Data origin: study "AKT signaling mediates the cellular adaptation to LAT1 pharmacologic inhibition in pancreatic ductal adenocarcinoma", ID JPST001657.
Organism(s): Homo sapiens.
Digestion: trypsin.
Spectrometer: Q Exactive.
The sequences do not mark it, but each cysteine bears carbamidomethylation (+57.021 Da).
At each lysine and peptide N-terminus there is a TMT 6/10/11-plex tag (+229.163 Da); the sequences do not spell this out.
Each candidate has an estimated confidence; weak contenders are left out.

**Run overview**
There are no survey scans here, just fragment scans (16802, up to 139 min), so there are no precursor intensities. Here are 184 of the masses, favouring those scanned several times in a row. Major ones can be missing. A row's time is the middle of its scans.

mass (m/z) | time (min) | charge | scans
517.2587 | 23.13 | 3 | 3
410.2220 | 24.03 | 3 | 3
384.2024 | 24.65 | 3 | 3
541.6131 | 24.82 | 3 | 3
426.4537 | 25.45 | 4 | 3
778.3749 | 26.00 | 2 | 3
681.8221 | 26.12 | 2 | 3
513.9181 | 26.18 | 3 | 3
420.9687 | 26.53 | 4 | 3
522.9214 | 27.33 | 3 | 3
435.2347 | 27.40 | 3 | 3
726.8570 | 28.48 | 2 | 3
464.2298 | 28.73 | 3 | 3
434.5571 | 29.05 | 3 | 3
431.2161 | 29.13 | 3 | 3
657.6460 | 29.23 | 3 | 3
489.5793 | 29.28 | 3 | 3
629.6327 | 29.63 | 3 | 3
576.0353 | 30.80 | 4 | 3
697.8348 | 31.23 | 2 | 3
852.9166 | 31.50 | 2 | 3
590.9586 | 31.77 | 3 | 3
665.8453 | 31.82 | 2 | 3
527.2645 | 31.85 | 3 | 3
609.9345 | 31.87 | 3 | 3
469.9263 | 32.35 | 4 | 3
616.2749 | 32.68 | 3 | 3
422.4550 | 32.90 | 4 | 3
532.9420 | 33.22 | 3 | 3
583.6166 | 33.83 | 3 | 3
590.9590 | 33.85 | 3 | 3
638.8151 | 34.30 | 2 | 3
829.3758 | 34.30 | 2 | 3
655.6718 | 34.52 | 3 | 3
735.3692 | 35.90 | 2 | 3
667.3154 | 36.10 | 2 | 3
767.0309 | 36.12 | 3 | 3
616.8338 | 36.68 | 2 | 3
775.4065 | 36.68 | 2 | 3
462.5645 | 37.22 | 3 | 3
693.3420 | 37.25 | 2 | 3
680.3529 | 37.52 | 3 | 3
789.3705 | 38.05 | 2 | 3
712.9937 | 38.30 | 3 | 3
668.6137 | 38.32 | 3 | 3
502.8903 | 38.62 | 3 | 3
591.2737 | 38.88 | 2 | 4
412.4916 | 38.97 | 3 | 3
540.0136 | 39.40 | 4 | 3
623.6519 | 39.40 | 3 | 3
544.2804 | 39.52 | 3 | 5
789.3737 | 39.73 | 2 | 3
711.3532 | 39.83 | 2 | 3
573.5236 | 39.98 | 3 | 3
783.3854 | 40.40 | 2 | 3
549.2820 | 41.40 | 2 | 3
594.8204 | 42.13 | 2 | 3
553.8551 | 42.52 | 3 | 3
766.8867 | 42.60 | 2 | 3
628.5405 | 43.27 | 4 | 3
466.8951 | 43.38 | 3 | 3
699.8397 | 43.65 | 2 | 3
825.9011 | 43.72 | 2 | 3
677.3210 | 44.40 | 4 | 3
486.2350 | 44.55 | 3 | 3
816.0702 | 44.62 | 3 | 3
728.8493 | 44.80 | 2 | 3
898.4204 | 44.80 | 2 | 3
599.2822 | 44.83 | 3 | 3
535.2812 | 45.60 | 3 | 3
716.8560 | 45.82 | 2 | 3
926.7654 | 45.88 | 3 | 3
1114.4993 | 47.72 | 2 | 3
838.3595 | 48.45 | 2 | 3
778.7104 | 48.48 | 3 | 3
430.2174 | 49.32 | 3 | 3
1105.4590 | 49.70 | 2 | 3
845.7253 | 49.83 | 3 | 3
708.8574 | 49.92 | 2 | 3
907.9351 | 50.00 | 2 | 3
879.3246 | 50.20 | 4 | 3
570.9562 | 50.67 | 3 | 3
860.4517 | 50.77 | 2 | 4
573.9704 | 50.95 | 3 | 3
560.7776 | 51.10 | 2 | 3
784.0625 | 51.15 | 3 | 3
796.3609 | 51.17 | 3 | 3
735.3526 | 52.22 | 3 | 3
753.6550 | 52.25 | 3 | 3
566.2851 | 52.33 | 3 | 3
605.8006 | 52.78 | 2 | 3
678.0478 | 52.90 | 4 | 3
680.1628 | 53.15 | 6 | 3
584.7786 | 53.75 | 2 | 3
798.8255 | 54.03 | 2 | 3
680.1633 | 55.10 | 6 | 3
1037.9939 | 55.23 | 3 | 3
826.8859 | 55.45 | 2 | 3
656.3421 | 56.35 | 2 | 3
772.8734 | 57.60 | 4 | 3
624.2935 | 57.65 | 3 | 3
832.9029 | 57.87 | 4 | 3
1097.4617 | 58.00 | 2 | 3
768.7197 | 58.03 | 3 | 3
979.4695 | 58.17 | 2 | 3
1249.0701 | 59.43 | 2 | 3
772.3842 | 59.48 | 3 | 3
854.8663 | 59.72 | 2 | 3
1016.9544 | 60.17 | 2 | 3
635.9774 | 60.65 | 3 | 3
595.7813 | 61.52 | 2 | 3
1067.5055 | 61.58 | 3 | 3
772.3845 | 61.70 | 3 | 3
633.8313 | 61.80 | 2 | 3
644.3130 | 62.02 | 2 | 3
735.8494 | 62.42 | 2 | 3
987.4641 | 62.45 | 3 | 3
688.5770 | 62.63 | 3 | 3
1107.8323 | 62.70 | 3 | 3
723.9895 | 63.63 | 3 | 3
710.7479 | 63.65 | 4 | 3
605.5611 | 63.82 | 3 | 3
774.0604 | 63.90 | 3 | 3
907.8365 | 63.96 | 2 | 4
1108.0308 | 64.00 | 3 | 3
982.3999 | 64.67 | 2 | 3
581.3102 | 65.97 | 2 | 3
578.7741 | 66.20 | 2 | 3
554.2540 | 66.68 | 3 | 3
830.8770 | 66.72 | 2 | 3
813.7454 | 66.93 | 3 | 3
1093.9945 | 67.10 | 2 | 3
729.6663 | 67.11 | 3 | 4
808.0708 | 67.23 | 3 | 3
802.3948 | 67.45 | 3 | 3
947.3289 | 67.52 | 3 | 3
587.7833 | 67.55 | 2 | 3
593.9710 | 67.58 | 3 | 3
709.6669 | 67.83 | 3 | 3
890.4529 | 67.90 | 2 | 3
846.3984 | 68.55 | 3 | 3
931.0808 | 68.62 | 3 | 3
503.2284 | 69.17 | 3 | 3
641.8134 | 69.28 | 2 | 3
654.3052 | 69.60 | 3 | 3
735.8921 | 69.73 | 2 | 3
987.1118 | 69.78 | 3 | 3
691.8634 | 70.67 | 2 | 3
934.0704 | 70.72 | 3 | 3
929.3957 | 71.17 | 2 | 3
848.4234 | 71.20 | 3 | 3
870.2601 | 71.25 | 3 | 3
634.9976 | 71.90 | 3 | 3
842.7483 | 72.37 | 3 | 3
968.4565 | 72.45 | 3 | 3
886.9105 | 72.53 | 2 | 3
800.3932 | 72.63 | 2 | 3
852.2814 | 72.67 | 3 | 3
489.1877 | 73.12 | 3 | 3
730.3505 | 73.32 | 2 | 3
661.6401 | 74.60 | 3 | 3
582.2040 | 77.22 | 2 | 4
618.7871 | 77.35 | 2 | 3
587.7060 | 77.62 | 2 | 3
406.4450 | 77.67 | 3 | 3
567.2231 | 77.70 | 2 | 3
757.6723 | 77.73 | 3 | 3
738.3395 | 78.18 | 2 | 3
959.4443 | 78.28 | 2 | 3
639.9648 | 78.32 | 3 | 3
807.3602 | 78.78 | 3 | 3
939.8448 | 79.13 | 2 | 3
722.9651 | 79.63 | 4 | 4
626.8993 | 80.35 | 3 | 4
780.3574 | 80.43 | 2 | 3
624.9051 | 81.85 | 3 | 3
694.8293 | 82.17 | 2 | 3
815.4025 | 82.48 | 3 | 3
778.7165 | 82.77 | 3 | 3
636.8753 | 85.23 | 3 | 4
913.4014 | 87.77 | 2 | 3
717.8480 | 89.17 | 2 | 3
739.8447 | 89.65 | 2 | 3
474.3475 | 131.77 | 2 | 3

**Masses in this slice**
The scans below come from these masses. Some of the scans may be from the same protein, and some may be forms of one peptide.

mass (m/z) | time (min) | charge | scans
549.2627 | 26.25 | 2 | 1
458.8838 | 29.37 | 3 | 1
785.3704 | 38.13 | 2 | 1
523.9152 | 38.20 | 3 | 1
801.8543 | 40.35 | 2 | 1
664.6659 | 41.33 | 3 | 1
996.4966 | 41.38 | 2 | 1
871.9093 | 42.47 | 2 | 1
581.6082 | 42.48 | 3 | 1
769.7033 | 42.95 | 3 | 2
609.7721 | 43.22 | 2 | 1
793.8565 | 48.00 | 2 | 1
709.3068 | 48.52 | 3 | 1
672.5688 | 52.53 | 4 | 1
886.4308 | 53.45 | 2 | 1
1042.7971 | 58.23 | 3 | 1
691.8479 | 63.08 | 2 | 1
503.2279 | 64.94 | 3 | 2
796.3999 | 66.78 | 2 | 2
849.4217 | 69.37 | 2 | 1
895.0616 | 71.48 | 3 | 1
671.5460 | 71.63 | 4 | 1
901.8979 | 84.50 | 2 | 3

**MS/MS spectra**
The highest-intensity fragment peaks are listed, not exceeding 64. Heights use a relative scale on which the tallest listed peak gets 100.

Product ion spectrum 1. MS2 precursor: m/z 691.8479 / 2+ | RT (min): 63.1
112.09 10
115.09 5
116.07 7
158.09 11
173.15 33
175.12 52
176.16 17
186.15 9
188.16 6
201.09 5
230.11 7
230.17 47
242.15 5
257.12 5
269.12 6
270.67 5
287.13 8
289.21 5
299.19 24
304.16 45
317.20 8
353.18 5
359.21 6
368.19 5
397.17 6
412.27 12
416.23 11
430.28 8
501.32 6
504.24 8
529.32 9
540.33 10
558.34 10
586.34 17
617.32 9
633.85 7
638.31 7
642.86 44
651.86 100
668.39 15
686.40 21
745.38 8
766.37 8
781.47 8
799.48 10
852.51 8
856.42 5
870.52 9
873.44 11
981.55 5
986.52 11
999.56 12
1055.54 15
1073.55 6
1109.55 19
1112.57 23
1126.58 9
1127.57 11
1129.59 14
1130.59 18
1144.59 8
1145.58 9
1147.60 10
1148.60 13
Possible peptides:
#1 S[+79.9663]LQQLAEER [confident]
Protein: Spectrin alpha chain, non-erythrocytic 1 (SPTAN1, Q13813)
Annotation:
175.12  y1
230.17  whole tag
304.16  y2
642.86  precursor-H3PO4^2
668.39  b4-H3PO4
412.27  b2-H3PO4
873.44  y7
986.52  y8
158.09  y1-NH3
112.09  immonium R-NH3
540.33  b3-H3PO4
617.32  y5
745.38  y6
766.37  b4
781.47  b5-H3PO4
287.13  y2-NH3
504.24  y4
852.51  b6-H3PO4
638.31  b3
397.17  b1
856.42  y7-NH3
981.55  b7-H3PO4

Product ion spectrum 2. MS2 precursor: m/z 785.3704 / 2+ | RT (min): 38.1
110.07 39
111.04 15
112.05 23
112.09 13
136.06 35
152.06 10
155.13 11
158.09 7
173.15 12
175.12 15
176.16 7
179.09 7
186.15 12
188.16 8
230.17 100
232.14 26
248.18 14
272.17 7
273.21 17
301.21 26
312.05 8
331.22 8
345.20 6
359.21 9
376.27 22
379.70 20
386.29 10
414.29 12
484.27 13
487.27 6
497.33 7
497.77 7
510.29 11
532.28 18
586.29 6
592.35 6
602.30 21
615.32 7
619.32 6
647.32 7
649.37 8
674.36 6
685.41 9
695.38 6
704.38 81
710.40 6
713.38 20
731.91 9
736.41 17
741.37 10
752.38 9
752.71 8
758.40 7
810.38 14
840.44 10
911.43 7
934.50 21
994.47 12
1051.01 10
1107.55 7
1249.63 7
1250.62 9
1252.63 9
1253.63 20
Possible peptides:
#1 ALM[+15.9949]TS[+79.9663]HGSVEGR [tentative]
#2 ALM[+15.9949]TSHGS[+79.9663]VEGR [tentative]
#3 ALM[+15.9949]T[+79.9663]SHGSVEGR [doubtful]
Protein: Protein ECT2 (ECT2, Q9H8V3)
Annotation under the best match:
230.17  whole tag
110.07  immonium H
301.21  b1
232.14  y2
273.21  a1
175.12  y1
810.38  y8-H3PO4
112.09  immonium R-NH3
414.29  b2
741.37  y7
386.29  a2
158.09  y1-NH3
911.43  y9-H3PO4
497.33  b3-CH4SO
586.29  y6-H2O

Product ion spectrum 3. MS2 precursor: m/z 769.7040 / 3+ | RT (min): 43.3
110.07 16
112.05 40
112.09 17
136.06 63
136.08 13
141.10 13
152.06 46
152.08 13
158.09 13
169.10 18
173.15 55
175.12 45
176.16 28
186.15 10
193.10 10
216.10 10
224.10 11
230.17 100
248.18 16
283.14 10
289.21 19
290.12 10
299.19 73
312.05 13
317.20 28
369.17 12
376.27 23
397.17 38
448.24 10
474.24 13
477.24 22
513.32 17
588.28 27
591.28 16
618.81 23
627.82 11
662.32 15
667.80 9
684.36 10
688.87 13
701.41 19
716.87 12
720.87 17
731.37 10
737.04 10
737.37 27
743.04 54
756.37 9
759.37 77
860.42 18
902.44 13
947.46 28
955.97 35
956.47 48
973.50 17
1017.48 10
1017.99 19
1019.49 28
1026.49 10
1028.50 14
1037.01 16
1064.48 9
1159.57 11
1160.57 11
Possible peptides:
#1 S[+79.9663]PPREGSQGELTPANSQSR [fairly confident]
Protein: COP9 signalosome complex subunit 1 (GPS1, Q13098)
Annotation:
230.17  whole tag
759.37  y7
956.47  y18^2 iso1
175.12  y1
397.17  b1
955.97  y18^2
947.46  y18-NH3^2
618.81  b10-H3PO4^2
477.24  y4
860.42  y8
112.09  immonium R-NH3
973.50  y9
662.32  y6
158.09  y1-NH3
369.17  a1
1160.57  y11 iso1
1159.57  y11
737.04  precursor-H3PO4^3
283.14  PAN internal
667.80  b10^2

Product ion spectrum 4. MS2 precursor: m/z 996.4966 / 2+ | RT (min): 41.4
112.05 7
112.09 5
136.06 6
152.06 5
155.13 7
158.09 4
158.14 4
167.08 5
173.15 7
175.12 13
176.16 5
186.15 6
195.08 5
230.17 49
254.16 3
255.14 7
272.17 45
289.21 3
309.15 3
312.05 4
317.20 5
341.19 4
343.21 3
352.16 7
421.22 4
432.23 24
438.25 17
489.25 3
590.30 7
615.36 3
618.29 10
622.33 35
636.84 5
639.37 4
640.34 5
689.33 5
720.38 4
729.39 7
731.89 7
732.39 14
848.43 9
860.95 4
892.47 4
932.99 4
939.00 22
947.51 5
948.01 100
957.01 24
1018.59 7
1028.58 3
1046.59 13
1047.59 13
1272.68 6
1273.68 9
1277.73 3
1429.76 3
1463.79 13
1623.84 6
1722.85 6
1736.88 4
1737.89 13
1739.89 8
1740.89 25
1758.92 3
Possible peptides:
#1 SDGEAKPEPSPS[+79.9663]PR [confident]
Protein: DNA (cytosine-5)-methyltransferase 1 (DNMT1, P26358)
Annotation:
230.17  whole tag
272.17  y2
622.33  y6-H3PO4
432.23  b2
438.25  y4-H3PO4
175.12  y1
1047.59  b6 iso1
1046.59  b6
618.29  b4
848.43  y8-H3PO4
1273.68  b8 iso1
590.30  a4
1018.59  a6
731.89  y12-H3PO4^2
255.14  y2-NH3
1272.68  b8
947.51  precursor-H3PO4^2
112.09  immonium R-NH3
317.20  b1
636.84  b8^2
689.33  b5
720.38  b10-NH3^2
158.09  y1-NH3
341.19  y3-H3PO4
615.36  GEAK internal
1028.58  b6-H2O
489.25  b3
289.21  a1
254.16  y2-H2O

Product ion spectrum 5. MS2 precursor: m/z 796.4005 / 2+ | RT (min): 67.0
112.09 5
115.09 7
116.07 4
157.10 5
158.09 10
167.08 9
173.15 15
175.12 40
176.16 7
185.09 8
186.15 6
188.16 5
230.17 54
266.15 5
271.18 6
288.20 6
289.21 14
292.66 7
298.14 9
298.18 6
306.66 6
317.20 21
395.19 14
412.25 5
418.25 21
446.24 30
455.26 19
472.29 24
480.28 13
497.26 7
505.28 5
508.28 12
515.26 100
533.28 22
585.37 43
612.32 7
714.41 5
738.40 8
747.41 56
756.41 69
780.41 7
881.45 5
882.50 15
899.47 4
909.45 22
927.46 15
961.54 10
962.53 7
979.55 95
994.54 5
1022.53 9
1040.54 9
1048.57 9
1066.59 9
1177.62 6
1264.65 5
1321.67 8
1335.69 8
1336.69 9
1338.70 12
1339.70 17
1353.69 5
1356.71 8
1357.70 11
Possible peptides:
#1 SES[+79.9663]PPAELPSLR [confident]
Protein: E3 ubiquitin-protein ligase TRIP12 (TRIP12, Q14669)
Annotation:
515.26  b3-H3PO4
979.55  y9
747.41  precursor-H3PO4^2
230.17  whole tag
585.37  y5
175.12  y1
446.24  b2
472.29  y4
909.45  b7-H3PO4
317.20  b1
418.25  a2
455.26  y4-NH3
882.50  y8
395.19  PPAE internal
289.21  a1
508.28  PPAEL internal
961.54  y9-H2O
158.09  y1-NH3
1022.53  b8-H3PO4
167.08  PS-H2O internal
298.14  PAE internal
1048.57  y10-H3PO4
185.09  PS internal
612.32  b4-H3PO4
962.53  y9-NH3
780.41  b6-H3PO4
288.20  y2
298.18  LPS internal
1177.62  y11-H3PO4
271.18  y2-NH3
157.10  PS-CO internal
112.09  immonium R-NH3
714.41  y6
266.15  PPA internal

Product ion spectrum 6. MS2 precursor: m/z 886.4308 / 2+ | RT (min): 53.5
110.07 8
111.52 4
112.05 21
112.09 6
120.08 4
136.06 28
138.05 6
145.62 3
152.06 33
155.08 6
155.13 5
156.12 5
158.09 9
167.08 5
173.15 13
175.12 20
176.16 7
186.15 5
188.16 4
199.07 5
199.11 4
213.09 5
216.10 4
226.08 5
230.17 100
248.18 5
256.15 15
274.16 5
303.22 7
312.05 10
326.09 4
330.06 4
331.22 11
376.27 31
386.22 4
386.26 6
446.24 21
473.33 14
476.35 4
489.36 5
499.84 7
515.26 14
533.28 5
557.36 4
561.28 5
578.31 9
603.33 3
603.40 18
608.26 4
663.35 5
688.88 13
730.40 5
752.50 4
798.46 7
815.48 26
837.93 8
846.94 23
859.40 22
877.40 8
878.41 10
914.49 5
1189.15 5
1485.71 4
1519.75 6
Possible peptides:
#1 TDSAS[+79.9663]ADPDNLK [fairly confident]
#2 TDS[+79.9663]ASADPDNLK [doubtful]
Protein: Serine/threonine-protein kinase SMG1 (SMG1, Q96Q15)
Annotation under the best match:
230.17  whole tag
376.27  y1
815.48  y5
859.40  b7-H3PO4
446.24  b2
603.40  y3
515.26  b3-H2O
331.22  b1
798.46  y5-NH3
303.22  a1
489.36  y2
533.28  b3

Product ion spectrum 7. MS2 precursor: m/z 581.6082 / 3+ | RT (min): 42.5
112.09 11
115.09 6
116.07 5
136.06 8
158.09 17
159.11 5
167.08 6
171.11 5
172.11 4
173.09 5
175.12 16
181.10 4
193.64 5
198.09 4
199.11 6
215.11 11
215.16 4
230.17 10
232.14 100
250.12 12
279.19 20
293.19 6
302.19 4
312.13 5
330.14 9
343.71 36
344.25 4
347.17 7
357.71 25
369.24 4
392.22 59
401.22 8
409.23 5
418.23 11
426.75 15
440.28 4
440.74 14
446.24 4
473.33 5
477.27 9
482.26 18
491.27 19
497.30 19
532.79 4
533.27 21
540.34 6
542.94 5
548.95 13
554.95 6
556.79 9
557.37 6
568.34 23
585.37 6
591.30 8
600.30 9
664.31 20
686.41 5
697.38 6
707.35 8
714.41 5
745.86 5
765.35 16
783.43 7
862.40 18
Possible peptides:
#1 RAGAES[+79.9663]PTMSVDGR [confident]
Protein: Zinc finger protein 217 (ZNF217, O75362)
Annotation:
232.14  y2
392.22  b6-H3PO4^2
357.71  b5^2
568.34  b4-NH3
533.27  y5
664.31  y6
497.30  b3-NH3
491.27  b8-H3PO4^2
862.40  y8
158.09  y1-NH3
175.12  y1
765.35  y7
440.74  b7-H3PO4^2
548.95  precursor-H3PO4^3
112.09  immonium R-NH3
215.11  y2-NH3
230.17  whole tag
600.30  b10-H3PO4^2
556.79  b9-H3PO4^2
330.14  y3-NH3
707.35  b12-H3PO4^2
783.43  b6-H3PO4
347.17  y3
697.38  b5-NH3
557.37  a4
585.37  b4
199.11  PT internal
293.19  b4^2
193.64  b1^2
686.41  a5
714.41  b5
171.11  PT-CO internal
440.28  b2-NH3
446.24  y4
181.10  PT-H2O internal

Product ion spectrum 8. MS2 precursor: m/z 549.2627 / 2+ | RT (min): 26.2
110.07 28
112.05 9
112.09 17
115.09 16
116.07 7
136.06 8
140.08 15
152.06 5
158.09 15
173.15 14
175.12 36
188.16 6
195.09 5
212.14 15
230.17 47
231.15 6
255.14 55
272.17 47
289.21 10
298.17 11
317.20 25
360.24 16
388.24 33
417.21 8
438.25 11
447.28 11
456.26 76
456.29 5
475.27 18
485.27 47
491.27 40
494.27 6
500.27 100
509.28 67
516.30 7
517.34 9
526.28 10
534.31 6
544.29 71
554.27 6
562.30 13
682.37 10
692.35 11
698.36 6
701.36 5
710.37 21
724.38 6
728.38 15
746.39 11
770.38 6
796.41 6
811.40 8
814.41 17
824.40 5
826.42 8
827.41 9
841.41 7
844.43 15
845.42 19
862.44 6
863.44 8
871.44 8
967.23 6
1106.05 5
Possible peptides:
#1 SASS[+79.9663]PSPR [tentative]
#2 SASSPS[+79.9663]PR [tentative]
Protein: E3 ubiquitin-protein ligase TRIP12 (TRIP12, Q14669)
Annotation under the best match:
500.27  precursor-H3PO4^2
456.26  y4
544.29  b4-H3PO4
255.14  y2-NH3
230.17  whole tag
272.17  y2
175.12  y1
388.24  b2
317.20  b1
475.27  b3
112.09  immonium R-NH3
360.24  a2
158.09  y1-NH3
728.38  b6-H3PO4
438.25  y4-H2O
447.28  a3
289.21  a1

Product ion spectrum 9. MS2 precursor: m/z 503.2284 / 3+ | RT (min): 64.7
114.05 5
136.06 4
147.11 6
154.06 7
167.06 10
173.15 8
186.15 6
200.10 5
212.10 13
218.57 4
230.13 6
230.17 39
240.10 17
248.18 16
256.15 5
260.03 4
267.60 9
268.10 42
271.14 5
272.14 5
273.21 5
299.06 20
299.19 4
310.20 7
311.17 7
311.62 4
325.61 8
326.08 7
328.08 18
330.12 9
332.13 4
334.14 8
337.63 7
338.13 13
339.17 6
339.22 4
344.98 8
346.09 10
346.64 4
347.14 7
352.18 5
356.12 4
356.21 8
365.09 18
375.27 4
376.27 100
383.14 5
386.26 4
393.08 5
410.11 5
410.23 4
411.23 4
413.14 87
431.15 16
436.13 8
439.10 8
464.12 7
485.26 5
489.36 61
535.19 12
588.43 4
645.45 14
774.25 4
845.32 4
Possible peptides: no reliable match

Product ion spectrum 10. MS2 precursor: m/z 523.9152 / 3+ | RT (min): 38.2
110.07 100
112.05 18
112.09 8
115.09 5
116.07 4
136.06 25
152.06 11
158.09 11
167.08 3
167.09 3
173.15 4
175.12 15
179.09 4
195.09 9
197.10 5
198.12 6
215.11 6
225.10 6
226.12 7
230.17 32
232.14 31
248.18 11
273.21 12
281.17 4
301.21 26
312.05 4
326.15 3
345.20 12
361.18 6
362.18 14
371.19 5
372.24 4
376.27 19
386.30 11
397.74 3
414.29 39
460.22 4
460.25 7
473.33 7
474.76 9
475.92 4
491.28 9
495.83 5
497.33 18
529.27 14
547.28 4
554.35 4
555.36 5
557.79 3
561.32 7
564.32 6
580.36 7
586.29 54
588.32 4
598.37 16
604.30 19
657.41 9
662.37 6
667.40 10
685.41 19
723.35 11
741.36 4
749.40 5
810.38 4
Possible peptides:
#1 ALM[+15.9949]TSHGS[+79.9663]VEGR [fairly confident]
#2 ALM[+15.9949]TS[+79.9663]HGSVEGR [doubtful]
Protein: Protein ECT2 (ECT2, Q9H8V3)
Annotation under the best match:
110.07  immonium H
586.29  y6-H3PO4
414.29  b2
230.17  whole tag
232.14  y2
301.21  b1
685.41  b5-CH4SO
497.33  b3-CH4SO
598.37  b4-CH4SO
175.12  y1
362.18  y7-H3PO4^2
529.27  y5-H3PO4
273.21  a1
386.30  a2
158.09  y1-NH3
723.35  y7-H3PO4
195.09  HG internal
112.09  immonium R-NH3
561.32  b3
460.25  y4
225.10  SH internal
361.18  y3
662.37  b4
215.11  y2-NH3
197.10  SH-CO internal
749.40  b5
810.38  y8-H3PO4
167.09  HG-CO internal
326.15  TSH internal

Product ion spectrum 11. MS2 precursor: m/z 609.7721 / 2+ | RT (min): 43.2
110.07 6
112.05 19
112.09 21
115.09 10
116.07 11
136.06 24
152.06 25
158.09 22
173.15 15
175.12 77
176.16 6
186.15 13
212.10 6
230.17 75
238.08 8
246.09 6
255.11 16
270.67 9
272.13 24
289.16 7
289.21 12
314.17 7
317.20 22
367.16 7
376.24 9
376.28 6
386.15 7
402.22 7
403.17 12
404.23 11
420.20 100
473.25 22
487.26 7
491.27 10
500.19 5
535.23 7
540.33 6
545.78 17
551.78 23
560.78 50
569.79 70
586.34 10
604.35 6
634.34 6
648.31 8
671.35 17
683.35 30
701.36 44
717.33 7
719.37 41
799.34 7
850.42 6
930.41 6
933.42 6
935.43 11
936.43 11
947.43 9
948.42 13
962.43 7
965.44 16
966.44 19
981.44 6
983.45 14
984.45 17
Possible peptides:
#1 SSS[+79.9663]LDMNR [confident]
Protein: RalBP1-associated Eps domain-containing protein 1 (REPS1, Q96D71)
Annotation:
420.20  y3
175.12  y1
230.17  whole tag
560.78  precursor-H3PO4^2
701.36  b5-H3PO4
272.13  y2-NH3
158.09  y1-NH3
317.20  b1
473.25  b3-H3PO4
112.09  immonium R-NH3
289.21  a1
403.17  y3-NH3
404.23  b2
586.34  b4-H3PO4
376.24  a2
648.31  y5
535.23  y4
799.34  b5
289.16  y2
717.33  y6-H3PO4

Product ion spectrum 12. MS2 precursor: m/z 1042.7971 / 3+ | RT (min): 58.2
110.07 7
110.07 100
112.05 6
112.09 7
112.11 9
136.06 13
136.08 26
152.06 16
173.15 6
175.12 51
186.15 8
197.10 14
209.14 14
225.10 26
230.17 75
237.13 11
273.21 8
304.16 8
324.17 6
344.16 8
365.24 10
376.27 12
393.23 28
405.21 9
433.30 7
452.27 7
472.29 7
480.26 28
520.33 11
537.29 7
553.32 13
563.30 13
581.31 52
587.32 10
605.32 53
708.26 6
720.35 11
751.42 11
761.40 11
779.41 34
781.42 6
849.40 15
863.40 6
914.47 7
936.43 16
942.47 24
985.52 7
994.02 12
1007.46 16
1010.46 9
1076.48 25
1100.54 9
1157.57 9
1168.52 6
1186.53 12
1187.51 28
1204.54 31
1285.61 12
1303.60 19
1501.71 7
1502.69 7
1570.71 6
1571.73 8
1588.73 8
Possible peptides:
#1 YSTPTYTGGQSESHVQS[+79.9663]ASEDTVTER [confident]
Protein: tRNA (guanine(27)-N(2))-dimethyltransferase (TRMT1L, Q7Z2T5)
Annotation:
110.07  immonium H
230.17  whole tag
605.32  y5
581.31  b3
175.12  y1
779.41  b5
1204.54  y11-H3PO4
393.23  b1
480.26  b2
136.08  immonium Y
225.10  SH internal
1076.48  y10-H3PO4
942.47  b6
1303.60  y12-H3PO4
936.43  y8
1007.46  y9
849.40  y7
209.14  HV-CO internal
197.10  SH-CO internal
553.32  a3
563.30  b3-H2O
1285.61  b10
751.42  a5
720.35  y6
761.40  b5-H2O
237.13  HV internal
365.24  a1
1157.57  b9
1100.54  b8
405.21  y3
1588.73  b13
304.16  y2
344.16  TGGQ internal
1571.73  b13-H2O iso1
452.27  a2
1501.71  b12
914.47  a6
112.09  immonium R-NH3
1570.71  b13-H2O
324.17  SHV internal
863.40  b14^2

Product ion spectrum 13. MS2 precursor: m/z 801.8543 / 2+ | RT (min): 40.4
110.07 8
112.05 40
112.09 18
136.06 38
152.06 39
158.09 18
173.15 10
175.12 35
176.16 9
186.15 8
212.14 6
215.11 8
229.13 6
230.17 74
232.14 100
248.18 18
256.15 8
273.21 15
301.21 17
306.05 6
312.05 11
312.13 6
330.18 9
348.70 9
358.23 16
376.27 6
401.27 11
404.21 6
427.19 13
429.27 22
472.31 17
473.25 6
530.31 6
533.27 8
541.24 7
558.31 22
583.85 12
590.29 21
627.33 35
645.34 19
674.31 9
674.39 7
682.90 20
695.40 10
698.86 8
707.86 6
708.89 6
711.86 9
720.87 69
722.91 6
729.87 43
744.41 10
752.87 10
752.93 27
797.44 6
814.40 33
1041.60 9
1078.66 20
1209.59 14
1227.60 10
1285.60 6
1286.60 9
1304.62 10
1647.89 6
Against scan 7, the neutral mass is about 140.11 Da lighter. Recurring here: that scan's y1, y2 and y5.
Possible peptides:
#1 AGAESPT[+79.9663]M[+15.9949]SVDGR [leaning]
#2 AGAES[+79.9663]PTM[+15.9949]SVDGR [doubtful]
#3 AGAESPTM[+15.9949]S[+79.9663]VDGR [doubtful]
Protein: Zinc finger protein 217 (ZNF217, O75362)
Annotation under the best match:
232.14  y2
230.17  whole tag
627.33  b5-H2O
175.12  y1
429.27  b3
558.31  b4
645.34  b5
158.09  y1-NH3
112.09  immonium R-NH3
301.21  b1
358.23  b2
273.21  a1
401.27  a3
752.87  precursor-H3PO4^2
215.11  y2-NH3
533.27  y5
530.31  a4

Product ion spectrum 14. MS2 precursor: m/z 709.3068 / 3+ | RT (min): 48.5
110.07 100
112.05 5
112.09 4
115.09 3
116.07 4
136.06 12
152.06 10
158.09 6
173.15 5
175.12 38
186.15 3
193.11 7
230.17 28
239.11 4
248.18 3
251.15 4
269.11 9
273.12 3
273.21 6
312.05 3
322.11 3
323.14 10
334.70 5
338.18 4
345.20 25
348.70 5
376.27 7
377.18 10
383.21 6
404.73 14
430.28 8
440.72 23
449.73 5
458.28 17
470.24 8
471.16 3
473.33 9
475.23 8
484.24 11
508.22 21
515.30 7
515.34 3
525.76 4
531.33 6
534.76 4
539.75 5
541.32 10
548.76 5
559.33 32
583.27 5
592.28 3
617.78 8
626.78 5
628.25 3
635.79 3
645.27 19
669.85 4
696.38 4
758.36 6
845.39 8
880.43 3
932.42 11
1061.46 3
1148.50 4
Possible peptides:
#1 DLTHS[+79.9663]DSESSLHMSDR [confident]
Protein: Stromal interaction molecule 1 (STIM1, Q13586)
Annotation:
110.07  immonium H
175.12  y1
559.33  b3
230.17  whole tag
345.20  b1
440.72  b6-H3PO4^2
508.22  y4
645.27  y5
458.28  b2
484.24  b7-H3PO4^2
932.42  y8
541.32  b3-H2O
323.14  y5^2
377.18  y3
269.11  HM internal
430.28  a2
845.39  y7
758.36  y6
531.33  a3
383.21  b5-H3PO4^2
158.09  y1-NH3
548.76  b8-H3PO4^2
348.70  b4^2
1148.50  y10
696.38  b4
112.09  immonium R-NH3
251.15  LH internal
239.11  TH internal
338.18  SLH internal
471.16  HMSD internal
628.25  y5-NH3
880.43  b6-H3PO4
1061.46  y9
273.12  y2-NH3
592.28  b9-H3PO4^2
635.79  b10-H3PO4^2

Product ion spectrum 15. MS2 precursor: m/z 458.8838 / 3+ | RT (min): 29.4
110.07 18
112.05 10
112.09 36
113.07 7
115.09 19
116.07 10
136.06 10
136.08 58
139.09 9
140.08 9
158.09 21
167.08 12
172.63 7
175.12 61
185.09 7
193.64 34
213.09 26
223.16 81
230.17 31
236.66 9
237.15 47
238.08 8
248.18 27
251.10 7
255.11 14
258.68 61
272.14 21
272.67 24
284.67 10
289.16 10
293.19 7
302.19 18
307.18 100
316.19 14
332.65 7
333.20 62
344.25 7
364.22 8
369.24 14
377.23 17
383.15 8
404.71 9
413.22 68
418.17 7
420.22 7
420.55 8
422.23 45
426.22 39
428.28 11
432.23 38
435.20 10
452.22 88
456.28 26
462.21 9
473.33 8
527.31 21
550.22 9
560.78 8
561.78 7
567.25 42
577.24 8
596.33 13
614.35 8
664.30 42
Possible peptides:
#1 RSAS[+79.9663]PDYNR [confident]
Protein: E3 ubiquitin-protein ligase TRIP12 (TRIP12, Q14669)
Annotation:
307.18  b4-H3PO4^2
452.22  y3
413.22  b6-H3PO4^2
175.12  y1
136.08  immonium Y
237.15  b2^2
567.25  y4
664.30  y5
426.22  precursor-H3PO4^3
112.09  immonium R-NH3
193.64  b1^2
230.17  whole tag
456.28  b2-NH3
213.09  PD internal
272.67  b3^2
158.09  y1-NH3
272.14  y2-NH3
527.31  b3-NH3
289.16  y2
435.20  y3-NH3
462.21  b6^2
550.22  y4-NH3
332.65  y5^2
185.09  PD-CO internal

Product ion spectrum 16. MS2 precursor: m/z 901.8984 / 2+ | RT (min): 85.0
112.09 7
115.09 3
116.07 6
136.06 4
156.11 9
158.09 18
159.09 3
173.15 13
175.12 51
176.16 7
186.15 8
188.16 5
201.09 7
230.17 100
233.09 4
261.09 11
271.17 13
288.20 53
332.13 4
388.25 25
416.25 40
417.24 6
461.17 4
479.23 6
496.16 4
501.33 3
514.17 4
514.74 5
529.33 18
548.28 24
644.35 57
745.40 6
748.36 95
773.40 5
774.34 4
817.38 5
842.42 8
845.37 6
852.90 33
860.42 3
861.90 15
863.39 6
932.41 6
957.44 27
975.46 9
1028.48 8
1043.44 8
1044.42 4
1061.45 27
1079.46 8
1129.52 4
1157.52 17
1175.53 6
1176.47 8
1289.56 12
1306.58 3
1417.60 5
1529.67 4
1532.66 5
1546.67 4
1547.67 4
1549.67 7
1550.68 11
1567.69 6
Possible peptides:
#1 WLDES[+79.9663]DAEMELR [confident]
Protein: Very-long-chain (3R)-3-hydroxyacyl-CoA dehydratase 3 (HACD3, Q9P035)
Annotation:
230.17  whole tag
748.36  y6
644.35  b3
288.20  y2
175.12  y1
416.25  b1
852.90  precursor-H3PO4^2
1061.45  y9-H3PO4
957.44  b6-H3PO4
388.25  a1
548.28  y4
158.09  y1-NH3
529.33  b2
1157.52  b8-H3PO4
271.17  y2-NH3
1289.56  y11-H3PO4
261.09  EM internal
1028.48  b7-H3PO4
1176.47  y10-H3PO4
842.42  b5-H3PO4
201.09  AE internal
112.09  immonium R-NH3
932.41  y8-H3PO4
845.37  y7-H2O
745.40  a4
417.24  y3
863.39  y7
773.40  b4
1417.60  b10-H3PO4
233.09  EM-CO internal
332.13  AEM internal
461.17  AEME internal
501.33  a2
159.09  immonium W

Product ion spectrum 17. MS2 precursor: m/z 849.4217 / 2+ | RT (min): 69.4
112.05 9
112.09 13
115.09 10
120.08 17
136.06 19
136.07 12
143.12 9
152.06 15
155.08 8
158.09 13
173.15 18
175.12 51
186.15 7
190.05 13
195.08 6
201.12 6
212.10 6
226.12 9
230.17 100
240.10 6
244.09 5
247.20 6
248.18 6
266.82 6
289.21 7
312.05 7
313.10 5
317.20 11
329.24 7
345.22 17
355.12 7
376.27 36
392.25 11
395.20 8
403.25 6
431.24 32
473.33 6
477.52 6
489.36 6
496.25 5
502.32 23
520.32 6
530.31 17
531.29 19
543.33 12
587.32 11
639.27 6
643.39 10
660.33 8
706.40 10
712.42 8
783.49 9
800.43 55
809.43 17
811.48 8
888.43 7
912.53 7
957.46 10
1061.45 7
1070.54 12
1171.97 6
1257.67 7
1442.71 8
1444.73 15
Possible peptides:
#1 SNVLS[+79.9663]VEEGEGLR [confident]
Protein: Treslin (TICRR, Q7Z2Z1)
Annotation:
230.17  whole tag
800.43  precursor-H3PO4^2
175.12  y1
431.24  b2
502.32  a3
531.29  y5
530.31  b3
345.22  y3
158.09  y1-NH3
112.09  immonium R-NH3
1070.54  y10-H3PO4
317.20  b1
957.46  y9-H3PO4
643.39  b4
712.42  b5-H3PO4
811.48  b6-H3PO4
660.33  y6
289.21  a1
888.43  y8
403.25  a2
244.09  GEG internal

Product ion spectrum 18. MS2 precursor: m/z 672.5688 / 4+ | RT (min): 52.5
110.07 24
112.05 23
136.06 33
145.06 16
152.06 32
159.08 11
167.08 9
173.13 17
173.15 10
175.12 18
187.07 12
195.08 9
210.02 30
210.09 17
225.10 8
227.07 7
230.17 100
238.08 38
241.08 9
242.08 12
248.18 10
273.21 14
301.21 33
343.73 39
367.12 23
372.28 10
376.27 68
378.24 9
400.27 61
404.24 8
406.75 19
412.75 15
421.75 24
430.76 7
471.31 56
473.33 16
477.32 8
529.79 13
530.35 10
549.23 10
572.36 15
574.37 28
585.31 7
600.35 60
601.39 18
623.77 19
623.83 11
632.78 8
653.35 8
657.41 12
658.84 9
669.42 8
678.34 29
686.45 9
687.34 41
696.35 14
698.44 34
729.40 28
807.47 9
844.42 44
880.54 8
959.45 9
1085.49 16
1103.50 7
Possible peptides:
#1 AVAEEDNGSIGEETDSS[+79.9663]PGRK at M+1 [fairly confident]
Protein: Stromal interaction molecule 1 (STIM1, Q13586)
Annotation:
230.17  whole tag
376.27  y1
400.27  b2
600.35  b4
471.31  b3
844.42  b6
687.34  y11-H3PO4^2
343.73  y4^2
301.21  b1
729.40  b5
421.75  y6-H3PO4^2
1085.49  b9-NH3
145.06  GS internal
273.21  a1
529.79  y8-H3PO4^2
187.07  GE internal
159.08  GE-CO internal
372.28  a2
686.45  y4
378.24  y5-H3PO4^2
658.84  y10-H3PO4^2
669.42  y4-NH3

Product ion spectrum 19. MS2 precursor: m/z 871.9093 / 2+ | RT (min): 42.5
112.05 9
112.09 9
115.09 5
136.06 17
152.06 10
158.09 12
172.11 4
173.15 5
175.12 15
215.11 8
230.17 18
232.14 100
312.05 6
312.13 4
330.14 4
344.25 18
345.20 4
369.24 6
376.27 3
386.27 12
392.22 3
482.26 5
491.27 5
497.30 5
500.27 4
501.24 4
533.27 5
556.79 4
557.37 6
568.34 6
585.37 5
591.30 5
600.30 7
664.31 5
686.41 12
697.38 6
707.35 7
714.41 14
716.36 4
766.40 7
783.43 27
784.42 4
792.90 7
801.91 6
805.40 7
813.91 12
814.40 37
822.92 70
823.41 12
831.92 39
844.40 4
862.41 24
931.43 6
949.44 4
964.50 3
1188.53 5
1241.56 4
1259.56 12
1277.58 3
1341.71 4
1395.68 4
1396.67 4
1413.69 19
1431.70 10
Same neutral mass as scan 7, in a different charge state and at about the same time. Recurring here: scan 7's b4, b5, y1, y2, y5, y6 and y8.
Possible peptides:
#1 RAGAES[+79.9663]PTMSVDGR [confident]
Protein: Zinc finger protein 217 (ZNF217, O75362)
Annotation:
232.14  y2
822.92  precursor-H3PO4^2
783.43  b6-H3PO4
862.41  y8
1413.69  b12-H3PO4
230.17  whole tag
175.12  y1
714.41  b5
686.41  a5
158.09  y1-NH3
1259.56  y13-H3PO4
386.27  b1
112.09  immonium R-NH3
215.11  y2-NH3
600.30  b10-H3PO4^2
707.35  b12-H3PO4^2
931.43  y9-H3PO4
697.38  b5-NH3
557.37  a4
568.34  b4-NH3
497.30  b3-NH3
585.37  b4
491.27  b8-H3PO4^2
533.27  y5
664.31  y6
1188.53  y12-H3PO4
330.14  y3-NH3
556.79  b9-H3PO4^2
844.40  y8-H2O

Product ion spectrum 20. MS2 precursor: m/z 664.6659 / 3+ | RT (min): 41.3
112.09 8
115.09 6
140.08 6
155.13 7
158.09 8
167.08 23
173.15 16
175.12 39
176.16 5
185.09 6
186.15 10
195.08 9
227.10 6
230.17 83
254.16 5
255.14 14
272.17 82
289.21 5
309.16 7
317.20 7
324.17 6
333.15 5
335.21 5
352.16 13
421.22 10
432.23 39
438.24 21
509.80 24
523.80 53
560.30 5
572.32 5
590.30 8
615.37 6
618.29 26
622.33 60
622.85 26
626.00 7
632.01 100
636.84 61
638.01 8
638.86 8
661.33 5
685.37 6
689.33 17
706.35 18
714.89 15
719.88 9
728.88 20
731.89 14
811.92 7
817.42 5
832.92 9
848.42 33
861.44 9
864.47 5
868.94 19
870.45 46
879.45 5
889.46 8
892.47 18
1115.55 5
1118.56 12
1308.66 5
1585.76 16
The same neutral mass as scan 4, in a different charge state and at about the same time. Shared peaks include scan 4's b1, b2, b4, b5, b8^2, y1 and y2.
Possible peptides:
#1 SDGEAKPEPSPS[+79.9663]PR [fairly confident]
Protein: DNA (cytosine-5)-methyltransferase 1 (DNMT1, P26358)
Annotation:
632.01  precursor-H3PO4^3
230.17  whole tag
272.17  y2
636.84  b8^2
622.33  y6-H3PO4
523.80  b6^2
175.12  y1
432.23  b2
848.42  y8-H3PO4
618.29  b4
167.08  PS-H2O internal
438.24  y4-H3PO4
728.88  b10^2
689.33  b5
255.14  y2-NH3
731.89  y12-H3PO4^2
719.88  b10-H2O^2
158.09  y1-NH3
638.86  y10-H3PO4^2
112.09  immonium R-NH3
590.30  a4
317.20  b1
811.92  b12-H3PO4^2
615.37  GEAK internal
185.09  PS internal
685.37  b9^2
227.10  PE internal
661.33  a5
289.21  a1
254.16  y2-H2O
572.32  b7^2

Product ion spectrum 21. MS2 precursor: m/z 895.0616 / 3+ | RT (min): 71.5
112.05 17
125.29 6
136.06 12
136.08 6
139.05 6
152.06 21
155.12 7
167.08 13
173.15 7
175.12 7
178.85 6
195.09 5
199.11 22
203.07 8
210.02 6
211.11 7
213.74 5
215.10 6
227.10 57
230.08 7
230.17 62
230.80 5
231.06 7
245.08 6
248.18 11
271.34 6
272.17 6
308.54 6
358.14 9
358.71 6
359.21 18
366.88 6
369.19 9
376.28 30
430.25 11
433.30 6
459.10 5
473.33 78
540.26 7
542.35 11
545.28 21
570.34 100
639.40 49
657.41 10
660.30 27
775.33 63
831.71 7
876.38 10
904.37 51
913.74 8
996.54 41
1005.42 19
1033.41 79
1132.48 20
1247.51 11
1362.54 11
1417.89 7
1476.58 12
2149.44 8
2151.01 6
Possible peptides:
#1 EADDDEEVDDNIPEMPS[+79.9663]PK [confident]
Protein: DNA (cytosine-5)-methyltransferase 1 (DNMT1, P26358)
Annotation:
1033.41  b7
473.33  y2
775.33  b5
230.17  whole tag
227.10  PE internal
904.37  b6
639.40  y4-H3PO4
996.54  y7-H3PO4
376.28  y1
660.30  b4
199.11  PE-CO internal
545.28  b3
1132.48  b8
1005.42  a7
359.21  b1
1476.58  b11
1362.54  b10
430.25  b2
542.35  y3-H3PO4
1247.51  b9
876.38  a6
369.19  y4^2
358.14  PEM internal
203.07  DD-CO internal
231.06  DD internal
230.08  DN internal
215.10  VD internal
245.08  DE internal

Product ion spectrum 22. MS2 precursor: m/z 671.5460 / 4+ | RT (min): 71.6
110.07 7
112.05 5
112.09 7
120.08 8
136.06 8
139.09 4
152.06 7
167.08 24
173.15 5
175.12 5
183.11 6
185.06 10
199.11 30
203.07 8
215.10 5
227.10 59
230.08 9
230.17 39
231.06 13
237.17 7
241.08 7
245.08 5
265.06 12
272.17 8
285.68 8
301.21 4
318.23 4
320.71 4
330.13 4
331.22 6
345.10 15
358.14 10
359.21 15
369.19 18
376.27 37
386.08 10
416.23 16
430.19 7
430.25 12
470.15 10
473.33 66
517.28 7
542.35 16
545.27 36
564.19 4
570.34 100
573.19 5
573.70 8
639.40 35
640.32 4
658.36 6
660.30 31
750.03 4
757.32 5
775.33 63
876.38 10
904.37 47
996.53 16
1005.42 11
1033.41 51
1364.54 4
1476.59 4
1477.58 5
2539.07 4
Same neutral mass as scan 21, at another charge and at about the same time. Shared peaks include that scan's b4, b5, b6, b7, b11, y1, y2 and y4^2.
Possible peptides:
#1 EADDDEEVDDNIPEMPS[+79.9663]PK [confident]
Protein: DNA (cytosine-5)-methyltransferase 1 (DNMT1, P26358)
Annotation:
473.33  y2
775.33  b5
227.10  PE internal
1033.41  b7
904.37  b6
230.17  whole tag
376.27  y1
545.27  b3
639.40  y4-H3PO4
660.30  b4
199.11  PE-CO internal
369.19  y4^2
542.35  y3-H3PO4
996.53  y7-H3PO4
345.10  DDN internal
359.21  b1
231.06  DD internal
265.06  PS[+79.9663] internal
430.25  b2
1005.42  a7
358.14  PEM internal
876.38  a6
230.08  DN internal
203.07  DD-CO internal
517.28  a3
237.17  y2^2
331.22  a1
245.08  DE internal
1477.58  b11 iso1
757.32  b5-H2O
215.10  VD internal
1476.59  b11
640.32  y3
330.13  VDD internal

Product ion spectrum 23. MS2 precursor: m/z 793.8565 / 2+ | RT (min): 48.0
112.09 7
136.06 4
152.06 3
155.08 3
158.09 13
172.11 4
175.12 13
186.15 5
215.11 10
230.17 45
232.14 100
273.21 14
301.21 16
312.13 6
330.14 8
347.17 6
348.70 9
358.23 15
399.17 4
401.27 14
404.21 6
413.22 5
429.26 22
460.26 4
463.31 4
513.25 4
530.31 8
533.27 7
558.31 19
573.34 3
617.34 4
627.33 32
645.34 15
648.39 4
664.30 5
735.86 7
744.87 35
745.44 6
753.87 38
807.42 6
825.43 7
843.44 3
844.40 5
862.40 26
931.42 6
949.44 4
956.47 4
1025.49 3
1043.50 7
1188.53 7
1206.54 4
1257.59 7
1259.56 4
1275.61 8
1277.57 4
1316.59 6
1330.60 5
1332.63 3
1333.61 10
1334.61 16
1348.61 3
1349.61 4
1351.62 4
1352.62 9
Relative to scan 7, the neutral mass is about 156.10 Da lighter. Shared peaks include scan 7's y1, y2, y3, y5, y6 and y8. Shifted by that mass: scan 7's b4 to 429.26 (b3 here), b5 to 558.31 (b4 here).
Possible peptides:
#1 AGAES[+79.9663]PTMSVDGR [fairly confident]
#2 AGAESPT[+79.9663]MSVDGR [doubtful]
Protein: Zinc finger protein 217 (ZNF217, O75362)
Annotation under the best match:
232.14  y2
230.17  whole tag
744.87  precursor-H3PO4^2
627.33  b5-H3PO4
862.40  y8
429.26  b3
558.31  b4
301.21  b1
358.23  b2
401.27  a3
273.21  a1
158.09  y1-NH3
175.12  y1
215.11  y2-NH3
530.31  a4
330.14  y3-NH3
825.43  b7-H3PO4
1188.53  y12-H3PO4
533.27  y5
112.09  immonium R-NH3
1043.50  b9-H3PO4
1257.59  b11-H3PO4
931.42  y9-H3PO4
347.17  y3
844.40  y8-H2O
664.30  y6
956.47  b8-H3PO4

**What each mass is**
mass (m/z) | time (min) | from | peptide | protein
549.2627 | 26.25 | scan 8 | SASS[+79.9663]PSPR (site uncertain) | TRIP12
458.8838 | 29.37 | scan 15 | RSAS[+79.9663]PDYNR | TRIP12
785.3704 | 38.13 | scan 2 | ALM[+15.9949]TS[+79.9663]HGSVEGR (site uncertain) | ECT2
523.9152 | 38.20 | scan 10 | ALM[+15.9949]TSHGS[+79.9663]VEGR (site uncertain) | ECT2
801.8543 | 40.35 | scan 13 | AGAESPT[+79.9663]M[+15.9949]SVDGR (site uncertain) | ZNF217
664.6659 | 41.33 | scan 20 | SDGEAKPEPSPS[+79.9663]PR | DNMT1
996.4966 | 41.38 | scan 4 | SDGEAKPEPSPS[+79.9663]PR | DNMT1
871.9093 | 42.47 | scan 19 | RAGAES[+79.9663]PTMSVDGR | ZNF217
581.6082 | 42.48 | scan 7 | RAGAES[+79.9663]PTMSVDGR | ZNF217
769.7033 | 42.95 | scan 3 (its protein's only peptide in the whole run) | S[+79.9663]PPREGSQGELTPANSQSR | GPS1 (rests on one peptide)
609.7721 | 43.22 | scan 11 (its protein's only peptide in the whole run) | SSS[+79.9663]LDMNR | REPS1 (rests on one peptide)
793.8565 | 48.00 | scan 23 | AGAES[+79.9663]PTMSVDGR (site uncertain) | ZNF217
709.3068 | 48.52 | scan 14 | DLTHS[+79.9663]DSESSLHMSDR | STIM1
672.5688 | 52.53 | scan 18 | AVAEEDNGSIGEETDSS[+79.9663]PGRK at M+1 | STIM1
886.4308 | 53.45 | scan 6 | TDSAS[+79.9663]ADPDNLK (site uncertain) | SMG1
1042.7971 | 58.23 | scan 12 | YSTPTYTGGQSESHVQS[+79.9663]ASEDTVTER | TRMT1L
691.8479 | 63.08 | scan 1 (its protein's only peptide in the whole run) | S[+79.9663]LQQLAEER | SPTAN1 (rests on one peptide)
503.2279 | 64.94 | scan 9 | not assigned | -
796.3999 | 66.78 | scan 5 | SES[+79.9663]PPAELPSLR | TRIP12
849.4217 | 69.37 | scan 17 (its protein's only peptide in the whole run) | SNVLS[+79.9663]VEEGEGLR | TICRR (rests on one peptide)
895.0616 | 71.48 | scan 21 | EADDDEEVDDNIPEMPS[+79.9663]PK | DNMT1
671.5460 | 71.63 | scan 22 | EADDDEEVDDNIPEMPS[+79.9663]PK | DNMT1
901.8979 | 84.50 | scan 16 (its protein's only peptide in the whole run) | WLDES[+79.9663]DAEMELR | HACD3 (rests on one peptide)

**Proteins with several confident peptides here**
- Scans 4, 20, 21 and 22: 2 peptides of DNA (cytosine-5)-methyltransferase 1 (DNMT1, P26358). These scans cover residues 143-156 and 698-716 of its 1616 residues.
- Scans 5, 8 and 15: 3 peptides of E3 ubiquitin-protein ligase TRIP12 (TRIP12, Q14669). These scans cover residues 74-82, 236-243 and 310-321 of its 1992 residues.
- Scans 7, 13, 19 and 23: 2 peptides of Zinc finger protein 217 (ZNF217, O75362). These scans cover residues 402-415 of its 1048 residues.
- Scans 14 and 18: 2 peptides of Stromal interaction molecule 1 (STIM1, Q13586). These scans cover residues 515-530 and 652-672 of its 685 residues.